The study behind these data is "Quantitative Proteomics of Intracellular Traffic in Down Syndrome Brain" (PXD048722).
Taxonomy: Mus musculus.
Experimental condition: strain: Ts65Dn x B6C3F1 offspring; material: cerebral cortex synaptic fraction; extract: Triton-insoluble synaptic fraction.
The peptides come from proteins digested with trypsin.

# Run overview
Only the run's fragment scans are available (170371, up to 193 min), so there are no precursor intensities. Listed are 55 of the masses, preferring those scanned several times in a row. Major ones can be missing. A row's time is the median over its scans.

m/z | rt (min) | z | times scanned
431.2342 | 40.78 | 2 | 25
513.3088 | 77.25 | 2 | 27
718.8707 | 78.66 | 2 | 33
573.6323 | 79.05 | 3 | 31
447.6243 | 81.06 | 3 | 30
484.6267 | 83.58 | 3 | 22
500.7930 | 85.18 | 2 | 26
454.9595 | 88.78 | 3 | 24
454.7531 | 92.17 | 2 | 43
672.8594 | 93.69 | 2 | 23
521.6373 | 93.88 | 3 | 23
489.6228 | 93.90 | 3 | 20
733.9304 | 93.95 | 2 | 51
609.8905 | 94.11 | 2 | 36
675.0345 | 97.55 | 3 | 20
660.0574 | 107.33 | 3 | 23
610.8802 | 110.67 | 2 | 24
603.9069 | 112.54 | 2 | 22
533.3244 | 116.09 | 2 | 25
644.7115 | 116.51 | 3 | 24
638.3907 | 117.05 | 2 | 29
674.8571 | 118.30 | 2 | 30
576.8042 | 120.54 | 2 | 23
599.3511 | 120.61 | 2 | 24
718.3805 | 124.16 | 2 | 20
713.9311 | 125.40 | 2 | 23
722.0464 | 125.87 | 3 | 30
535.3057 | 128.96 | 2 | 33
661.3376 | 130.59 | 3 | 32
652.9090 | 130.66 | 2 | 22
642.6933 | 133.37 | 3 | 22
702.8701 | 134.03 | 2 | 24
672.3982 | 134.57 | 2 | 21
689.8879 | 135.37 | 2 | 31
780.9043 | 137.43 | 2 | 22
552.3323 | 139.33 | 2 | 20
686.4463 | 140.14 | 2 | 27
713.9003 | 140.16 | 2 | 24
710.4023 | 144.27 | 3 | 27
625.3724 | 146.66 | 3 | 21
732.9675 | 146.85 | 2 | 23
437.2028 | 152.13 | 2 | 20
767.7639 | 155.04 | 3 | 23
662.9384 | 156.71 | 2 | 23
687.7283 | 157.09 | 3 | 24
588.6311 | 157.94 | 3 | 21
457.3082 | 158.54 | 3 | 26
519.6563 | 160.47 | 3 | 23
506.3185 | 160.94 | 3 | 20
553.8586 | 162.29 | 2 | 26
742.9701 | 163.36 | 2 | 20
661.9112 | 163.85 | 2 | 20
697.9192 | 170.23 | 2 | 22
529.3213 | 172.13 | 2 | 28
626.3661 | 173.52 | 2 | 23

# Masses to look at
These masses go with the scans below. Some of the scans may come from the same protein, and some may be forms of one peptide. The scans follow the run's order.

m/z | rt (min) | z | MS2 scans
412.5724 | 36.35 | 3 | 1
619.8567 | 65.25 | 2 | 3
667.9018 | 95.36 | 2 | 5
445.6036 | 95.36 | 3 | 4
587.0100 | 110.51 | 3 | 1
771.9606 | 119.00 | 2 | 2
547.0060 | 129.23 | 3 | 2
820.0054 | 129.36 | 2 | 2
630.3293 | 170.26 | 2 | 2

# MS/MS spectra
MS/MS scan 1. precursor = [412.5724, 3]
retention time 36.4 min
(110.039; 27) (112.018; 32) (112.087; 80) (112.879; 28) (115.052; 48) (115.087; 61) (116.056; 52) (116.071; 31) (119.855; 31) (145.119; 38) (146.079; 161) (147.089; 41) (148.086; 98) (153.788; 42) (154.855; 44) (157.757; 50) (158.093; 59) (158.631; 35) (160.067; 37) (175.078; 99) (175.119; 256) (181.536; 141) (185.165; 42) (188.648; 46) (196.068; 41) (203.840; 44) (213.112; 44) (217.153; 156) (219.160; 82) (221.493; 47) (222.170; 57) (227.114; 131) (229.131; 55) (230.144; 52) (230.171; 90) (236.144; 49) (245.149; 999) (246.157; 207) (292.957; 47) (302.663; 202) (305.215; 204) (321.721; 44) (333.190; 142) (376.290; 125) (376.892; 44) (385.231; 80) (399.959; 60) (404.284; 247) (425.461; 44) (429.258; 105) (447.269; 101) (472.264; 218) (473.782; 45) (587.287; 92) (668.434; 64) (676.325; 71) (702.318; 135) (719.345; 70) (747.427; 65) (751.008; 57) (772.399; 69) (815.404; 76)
What each peak is: 245.149 y4^2+ | 175.119 y1 | 404.284 b1 | 472.264 y4-NH3 | 246.157 y2 | 305.215 whole tag | 302.663 y5^2+ | 702.318 y6-NH3 | 376.290 a1 | 587.287 y5-NH3 | 112.087 imm(R-NH3) | 385.231 y3-NH3 | 815.404 y7-NH3 | 719.345 y6 | 747.427 b4 | 158.093 y1-NH3 | 229.131 y2-NH3 | 236.144 y4-H2O^2+
Possible sequences:
#1 (+304.21)-VIDDSRAR - 0.99

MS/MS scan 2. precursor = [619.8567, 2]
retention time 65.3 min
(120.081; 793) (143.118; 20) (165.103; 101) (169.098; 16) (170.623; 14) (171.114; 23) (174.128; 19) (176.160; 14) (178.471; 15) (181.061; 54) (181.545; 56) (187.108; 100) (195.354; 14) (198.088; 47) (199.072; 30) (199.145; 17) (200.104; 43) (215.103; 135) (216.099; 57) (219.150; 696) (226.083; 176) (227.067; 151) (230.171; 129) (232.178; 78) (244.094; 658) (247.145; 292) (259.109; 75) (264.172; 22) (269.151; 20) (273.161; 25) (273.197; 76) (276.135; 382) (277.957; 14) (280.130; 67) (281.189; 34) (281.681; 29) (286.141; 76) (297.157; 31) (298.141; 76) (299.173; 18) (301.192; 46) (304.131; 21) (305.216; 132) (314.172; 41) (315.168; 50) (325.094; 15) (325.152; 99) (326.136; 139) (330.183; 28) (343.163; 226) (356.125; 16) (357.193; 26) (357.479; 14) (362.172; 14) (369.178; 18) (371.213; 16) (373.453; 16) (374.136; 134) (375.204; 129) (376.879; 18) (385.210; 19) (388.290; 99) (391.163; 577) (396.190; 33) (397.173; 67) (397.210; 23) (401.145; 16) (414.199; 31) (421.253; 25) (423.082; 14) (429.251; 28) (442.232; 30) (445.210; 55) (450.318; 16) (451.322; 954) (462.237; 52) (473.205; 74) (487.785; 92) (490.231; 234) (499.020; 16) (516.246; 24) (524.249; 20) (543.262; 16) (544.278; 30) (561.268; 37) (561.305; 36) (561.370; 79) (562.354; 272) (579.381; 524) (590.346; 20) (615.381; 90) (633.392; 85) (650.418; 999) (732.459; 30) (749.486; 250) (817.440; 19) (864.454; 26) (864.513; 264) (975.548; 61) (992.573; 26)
What each peak is: 650.418 y3 | 451.322 y1 | 120.081 imm(F) | 219.150 a2 | 244.094 int. QD | 391.163 int. FQD | 579.381 y2 | 276.135 int. FQ | 247.145 b2 | 562.354 y2-NH3 | 864.513 y5 | 749.486 y4 | 490.231 b4 | 343.163 int. QDV | 215.103 int. DV | 305.216 whole tag | 375.204 b3 | 187.108 int. DV-CO | 487.785 y6-H2O^2+ | 633.392 y3-NH3 | 561.370 y2-H2O | 286.141 int. DVA | 473.205 b4-NH3 | 975.548 y6-NH3 | 216.099 int. QD-CO | 462.237 a4 | 200.104 int. AQ | 414.199 int. QDVA | 732.459 y4-NH3 | 357.193 b3-H2O | 992.573 y6 | 171.114 int. VA | 143.118 int. VA-CO | 299.173 int. VAQ
Possible sequences:
#1 VFQDVAQK(+304.21) - 0.99

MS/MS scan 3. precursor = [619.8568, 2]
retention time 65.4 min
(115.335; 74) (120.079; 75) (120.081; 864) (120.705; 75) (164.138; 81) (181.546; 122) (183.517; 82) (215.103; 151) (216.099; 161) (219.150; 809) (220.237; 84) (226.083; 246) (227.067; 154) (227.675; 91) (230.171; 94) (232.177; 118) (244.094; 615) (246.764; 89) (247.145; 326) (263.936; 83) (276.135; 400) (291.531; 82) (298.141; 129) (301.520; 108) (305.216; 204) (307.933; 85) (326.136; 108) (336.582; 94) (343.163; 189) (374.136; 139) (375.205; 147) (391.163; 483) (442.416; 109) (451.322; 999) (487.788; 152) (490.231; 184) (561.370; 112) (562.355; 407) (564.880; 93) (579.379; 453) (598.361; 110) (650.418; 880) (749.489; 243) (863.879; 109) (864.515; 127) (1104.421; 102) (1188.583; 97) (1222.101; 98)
The same precursor as scan 2 and at about the same time. Shared peaks include that scan's b2, b3, b4, y1, y2, y3, y4 and y5.
What each peak is: 451.322 y1 | 650.418 y3 | 120.081 imm(F) | 219.150 a2 | 244.094 int. QD | 391.163 int. FQD | 579.379 y2 | 562.355 y2-NH3 | 276.135 int. FQ | 247.145 b2 | 749.489 y4 | 305.216 whole tag | 343.163 int. QDV | 490.231 b4 | 216.099 int. QD-CO | 487.788 y6-H2O^2+ | 215.103 int. DV | 375.205 b3 | 864.515 y5 | 561.370 y2-H2O
Possible sequences:
#1 VFQDVAQK(+304.21) - 0.99

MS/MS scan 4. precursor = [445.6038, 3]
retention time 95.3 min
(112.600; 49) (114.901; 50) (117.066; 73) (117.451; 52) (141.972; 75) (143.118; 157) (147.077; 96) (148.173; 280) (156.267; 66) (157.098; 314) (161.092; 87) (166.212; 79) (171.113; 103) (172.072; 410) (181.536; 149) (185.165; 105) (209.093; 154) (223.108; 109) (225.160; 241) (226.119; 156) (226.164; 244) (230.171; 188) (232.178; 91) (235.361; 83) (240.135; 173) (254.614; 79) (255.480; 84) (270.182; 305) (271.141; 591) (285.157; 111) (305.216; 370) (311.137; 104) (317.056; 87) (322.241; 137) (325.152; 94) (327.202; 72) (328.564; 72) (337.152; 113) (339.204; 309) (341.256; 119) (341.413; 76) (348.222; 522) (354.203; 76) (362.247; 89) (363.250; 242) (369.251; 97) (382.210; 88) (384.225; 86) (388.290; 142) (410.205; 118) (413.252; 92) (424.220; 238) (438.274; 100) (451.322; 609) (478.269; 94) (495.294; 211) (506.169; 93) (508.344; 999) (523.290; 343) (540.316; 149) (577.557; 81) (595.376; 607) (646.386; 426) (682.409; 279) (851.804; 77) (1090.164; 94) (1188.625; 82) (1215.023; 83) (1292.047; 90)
What each peak is: 508.344 y2 | 451.322 y1 | 595.376 y3 | 271.141 int. VGN | 305.216 whole tag | 523.290 b6-NH3 | 157.098 b2 | 270.182 b3 | 682.409 y4 | 226.164 y1^2+ | 540.316 b6 | 341.256 a4 | 285.157 int. GNL | 369.251 b4 | 384.225 int. IVGN | 327.202 int. GIVG
Possible sequences:
#1 VGIVGNLSSGK(+304.21) - 0.99

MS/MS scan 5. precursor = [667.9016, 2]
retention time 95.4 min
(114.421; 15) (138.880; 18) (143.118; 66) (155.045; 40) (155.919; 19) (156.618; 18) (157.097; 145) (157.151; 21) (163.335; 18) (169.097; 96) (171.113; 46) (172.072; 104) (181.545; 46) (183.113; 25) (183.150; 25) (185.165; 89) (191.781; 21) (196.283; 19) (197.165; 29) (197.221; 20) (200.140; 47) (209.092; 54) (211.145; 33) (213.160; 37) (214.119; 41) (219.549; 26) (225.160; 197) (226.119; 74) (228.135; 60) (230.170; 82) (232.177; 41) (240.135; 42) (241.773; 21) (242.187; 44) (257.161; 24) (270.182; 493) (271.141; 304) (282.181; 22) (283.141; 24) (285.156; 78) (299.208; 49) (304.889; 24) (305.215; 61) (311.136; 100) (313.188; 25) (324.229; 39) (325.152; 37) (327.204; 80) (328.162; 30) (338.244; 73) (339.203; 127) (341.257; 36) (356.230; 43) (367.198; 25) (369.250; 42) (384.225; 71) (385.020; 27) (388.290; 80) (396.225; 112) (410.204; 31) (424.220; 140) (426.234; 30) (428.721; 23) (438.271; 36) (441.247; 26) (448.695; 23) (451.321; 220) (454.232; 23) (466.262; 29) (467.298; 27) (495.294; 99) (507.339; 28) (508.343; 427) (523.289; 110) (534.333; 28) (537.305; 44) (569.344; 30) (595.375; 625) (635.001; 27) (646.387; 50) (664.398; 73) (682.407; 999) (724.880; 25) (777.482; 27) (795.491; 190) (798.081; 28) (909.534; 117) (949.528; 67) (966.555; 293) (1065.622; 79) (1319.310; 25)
Same neutral mass as scan 4, at another charge and at about the same time. Shared peaks include scan 4's b2, b3, b4, y1, y2, y3 and y4.
What each peak is: 682.407 y4 | 595.375 y3 | 270.182 b3 | 508.343 y2 | 271.141 int. VGN | 966.555 y7 | 451.321 y1 | 795.491 y5 | 157.097 b2 | 909.534 y6 | 523.289 b6-NH3 | 172.072 int. GN | 185.165 int. IV-CO | 327.204 int. GIVG | 1065.622 y8 | 285.156 int. GNL | 664.398 y4-H2O | 384.225 int. IVGN | 949.528 y7-NH3 | 143.118 int. GI-CO | 305.215 whole tag | 228.135 int. NL | 200.140 int. NL-CO | 171.113 int. GI | 242.187 a3 | 369.250 b4 | 213.160 int. IV | 341.257 a4 | 777.482 y5-H2O
Possible sequences:
#1 VGIVGNLSSGK(+304.21) - 0.99

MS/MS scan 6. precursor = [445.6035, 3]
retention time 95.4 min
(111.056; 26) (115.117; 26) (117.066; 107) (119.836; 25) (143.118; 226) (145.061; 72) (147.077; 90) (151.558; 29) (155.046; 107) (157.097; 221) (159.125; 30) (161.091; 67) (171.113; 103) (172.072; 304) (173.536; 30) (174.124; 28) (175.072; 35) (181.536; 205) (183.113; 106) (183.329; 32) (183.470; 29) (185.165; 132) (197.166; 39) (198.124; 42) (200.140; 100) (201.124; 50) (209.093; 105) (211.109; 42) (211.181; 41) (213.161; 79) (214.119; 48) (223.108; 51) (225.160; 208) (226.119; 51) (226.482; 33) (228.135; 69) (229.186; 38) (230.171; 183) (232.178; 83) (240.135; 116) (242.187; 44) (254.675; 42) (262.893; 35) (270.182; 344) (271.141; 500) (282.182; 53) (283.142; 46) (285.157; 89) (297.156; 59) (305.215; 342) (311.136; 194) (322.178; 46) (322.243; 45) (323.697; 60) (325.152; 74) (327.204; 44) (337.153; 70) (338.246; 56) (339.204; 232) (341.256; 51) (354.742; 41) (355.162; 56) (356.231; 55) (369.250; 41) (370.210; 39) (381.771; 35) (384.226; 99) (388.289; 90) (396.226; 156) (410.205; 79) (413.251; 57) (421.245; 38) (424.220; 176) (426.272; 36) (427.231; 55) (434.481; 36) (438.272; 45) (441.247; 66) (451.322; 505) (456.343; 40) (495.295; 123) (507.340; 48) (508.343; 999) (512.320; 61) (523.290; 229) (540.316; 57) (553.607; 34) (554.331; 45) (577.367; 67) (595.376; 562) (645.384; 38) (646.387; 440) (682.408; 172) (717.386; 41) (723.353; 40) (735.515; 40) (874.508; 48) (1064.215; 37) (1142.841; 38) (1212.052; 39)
Same neutral mass as scan 5, in a different charge state and at about the same time. The peaks in common include scan 5's b2, b3, b4, y1, y2, y3 and y4.
What each peak is: 508.343 y2 | 595.376 y3 | 451.322 y1 | 271.141 int. VGN | 270.182 b3 | 305.215 whole tag | 523.290 b6-NH3 | 157.097 b2 | 682.408 y4 | 384.226 int. IVGN | 285.157 int. GNL | 577.367 y3-H2O | 512.320 a6 | 540.316 b6 | 341.256 a4 | 242.187 a3 | 327.204 int. GIVG | 254.675 y2^2+ | 369.250 b4 | 426.272 b5
Possible sequences:
#1 VGIVGNLSSGK(+304.21) - 0.99

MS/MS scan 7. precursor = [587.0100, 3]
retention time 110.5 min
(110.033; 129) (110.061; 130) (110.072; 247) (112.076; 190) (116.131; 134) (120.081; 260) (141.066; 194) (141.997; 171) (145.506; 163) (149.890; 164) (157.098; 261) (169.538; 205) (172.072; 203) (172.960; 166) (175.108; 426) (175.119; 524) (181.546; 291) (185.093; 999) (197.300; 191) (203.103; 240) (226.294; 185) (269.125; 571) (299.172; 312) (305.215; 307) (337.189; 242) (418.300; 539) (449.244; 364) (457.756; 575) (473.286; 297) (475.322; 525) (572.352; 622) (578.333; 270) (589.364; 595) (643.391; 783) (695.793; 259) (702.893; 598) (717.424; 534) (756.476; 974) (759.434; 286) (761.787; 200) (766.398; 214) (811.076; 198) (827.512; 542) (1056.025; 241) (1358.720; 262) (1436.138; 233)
What each peak is: 756.476 y7 | 643.391 y6 | 572.352 y5 | 589.364 b3 | 827.512 y8 | 418.300 b1 | 717.424 b4 | 475.322 b2 | 175.119 y1 | 299.172 int. AVQ | 305.215 whole tag | 473.286 y4
Possible sequences:
#1 (+304.21)-LGNQNTALAVQAVR - 0.99

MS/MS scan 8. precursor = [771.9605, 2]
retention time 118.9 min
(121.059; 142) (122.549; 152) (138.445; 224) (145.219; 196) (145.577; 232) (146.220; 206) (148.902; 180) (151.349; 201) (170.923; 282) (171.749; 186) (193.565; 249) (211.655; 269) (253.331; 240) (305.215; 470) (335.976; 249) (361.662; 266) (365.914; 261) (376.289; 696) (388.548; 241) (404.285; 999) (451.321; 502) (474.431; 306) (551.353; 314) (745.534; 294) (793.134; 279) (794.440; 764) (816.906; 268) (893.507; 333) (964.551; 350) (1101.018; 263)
Against scan 3, this peptide measures about 304.21 Da heavier. Shared peaks include scan 3's y1. Shifted by that mass: scan 3's b2 to 551.353, b4 to 794.440.
What each peak is: 404.285 b1 | 794.440 b4 | 376.289 a1 | 451.321 y1 | 305.215 whole tag | 964.551 b6 | 893.507 b5 | 551.353 b2
Possible sequences:
#1 (+304.21)-VFQDVAQK(+304.21) - 0.99

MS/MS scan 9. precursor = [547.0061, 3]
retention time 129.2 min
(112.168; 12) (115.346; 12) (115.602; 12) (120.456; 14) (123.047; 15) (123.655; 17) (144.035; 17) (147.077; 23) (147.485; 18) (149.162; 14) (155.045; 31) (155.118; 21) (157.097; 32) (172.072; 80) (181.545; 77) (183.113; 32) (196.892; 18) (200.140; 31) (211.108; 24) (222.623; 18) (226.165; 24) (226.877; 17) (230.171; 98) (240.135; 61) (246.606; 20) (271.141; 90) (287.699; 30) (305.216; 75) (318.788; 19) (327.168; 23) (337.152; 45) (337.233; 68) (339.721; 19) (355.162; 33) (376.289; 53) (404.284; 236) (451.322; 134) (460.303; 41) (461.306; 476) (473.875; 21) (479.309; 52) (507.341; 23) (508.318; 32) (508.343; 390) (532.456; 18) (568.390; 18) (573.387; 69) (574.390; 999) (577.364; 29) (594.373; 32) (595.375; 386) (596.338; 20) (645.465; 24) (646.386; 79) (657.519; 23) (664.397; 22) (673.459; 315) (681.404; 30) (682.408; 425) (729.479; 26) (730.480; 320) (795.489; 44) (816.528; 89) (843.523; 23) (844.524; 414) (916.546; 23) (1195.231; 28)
Compared with scan 4, this peptide measures about 304.21 Da heavier. Recurring here: scan 4's y1, y1^2+, y2, y3 and y4. Shifted by that mass: that scan's b2 to 461.306, b3 to 574.390, b4 to 673.459, b6 to 844.524.
What each peak is: 574.390 b3 | 461.306 b2 | 682.408 y4 | 844.524 b6 | 508.343 y2 | 595.375 y3 | 730.480 b5 | 673.459 b4 | 404.284 b1 | 451.322 y1 | 271.141 int. VGN | 816.528 a6 | 172.072 int. GN | 305.216 whole tag | 376.289 a1 | 795.489 y5 | 157.097 int. VG | 577.364 y3-H2O | 645.465 a4 | 226.165 y1^2+ | 664.397 y4-H2O
Possible sequences:
#1 (+304.21)-VGIVGNLSSGK(+304.21) - 0.99

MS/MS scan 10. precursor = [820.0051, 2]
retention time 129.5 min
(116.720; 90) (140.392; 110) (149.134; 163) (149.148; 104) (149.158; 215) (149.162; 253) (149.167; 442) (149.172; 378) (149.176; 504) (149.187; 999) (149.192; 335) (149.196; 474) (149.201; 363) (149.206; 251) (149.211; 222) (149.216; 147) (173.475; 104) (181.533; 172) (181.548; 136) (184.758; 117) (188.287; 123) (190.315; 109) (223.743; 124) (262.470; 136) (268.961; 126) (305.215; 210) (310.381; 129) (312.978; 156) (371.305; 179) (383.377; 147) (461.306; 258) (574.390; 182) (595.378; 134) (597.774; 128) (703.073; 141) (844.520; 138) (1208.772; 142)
Same neutral mass as scan 9, at another charge and at about the same time. The peaks in common include that scan's b2, b3, b6 and y3.
What each peak is: 461.306 b2 | 305.215 whole tag | 574.390 b3 | 844.520 b6 | 595.378 y3
Possible sequences:
#1 (+304.21)-VGIVGNLSSGK(+304.21) - 0.90

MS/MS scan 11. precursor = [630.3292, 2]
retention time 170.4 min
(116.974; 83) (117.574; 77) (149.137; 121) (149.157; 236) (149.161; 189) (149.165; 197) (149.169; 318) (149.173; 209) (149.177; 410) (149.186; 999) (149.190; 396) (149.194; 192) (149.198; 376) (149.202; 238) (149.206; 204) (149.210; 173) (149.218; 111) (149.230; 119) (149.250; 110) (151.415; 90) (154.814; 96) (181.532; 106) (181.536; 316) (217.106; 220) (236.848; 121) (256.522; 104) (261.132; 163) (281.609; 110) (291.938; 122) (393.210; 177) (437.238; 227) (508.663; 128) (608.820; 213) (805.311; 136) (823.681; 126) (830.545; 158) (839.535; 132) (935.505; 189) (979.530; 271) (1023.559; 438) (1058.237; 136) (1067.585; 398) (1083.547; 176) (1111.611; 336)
What each peak is: none made
Possible sequences: unassigned

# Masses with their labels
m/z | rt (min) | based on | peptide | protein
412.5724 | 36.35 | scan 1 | (+304.21)-VIDDSRAR | Agap3
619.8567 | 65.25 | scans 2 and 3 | VFQDVAQK(+304.21) | Agap3 (or a close relative)
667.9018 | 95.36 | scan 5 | VGIVGNLSSGK(+304.21) | Agap3
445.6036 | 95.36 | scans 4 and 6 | VGIVGNLSSGK(+304.21) | Agap3
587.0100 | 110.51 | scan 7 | (+304.21)-LGNQNTALAVQAVR | Agap3
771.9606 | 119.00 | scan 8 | (+304.21)-VFQDVAQK(+304.21) | Agap3 (or a close relative)
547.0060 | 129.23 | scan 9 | (+304.21)-VGIVGNLSSGK(+304.21) | Agap3
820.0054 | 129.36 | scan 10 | (+304.21)-VGIVGNLSSGK(+304.21) | Agap3
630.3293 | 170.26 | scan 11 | unlabelled | -

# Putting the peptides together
- Scans 1, 2, 3, 4, 5, 6, 7, 8, 9 and 10: 4 peptides of Arf-GAP with GTPase, ANK repeat and PH domain-containing protein 3 (Agap3, Q8VHH5). These scans cover residues 129-139, 244-251, 276-283 and 655-668 of its 910 residues. 1 of the peptides could also come from a close relative.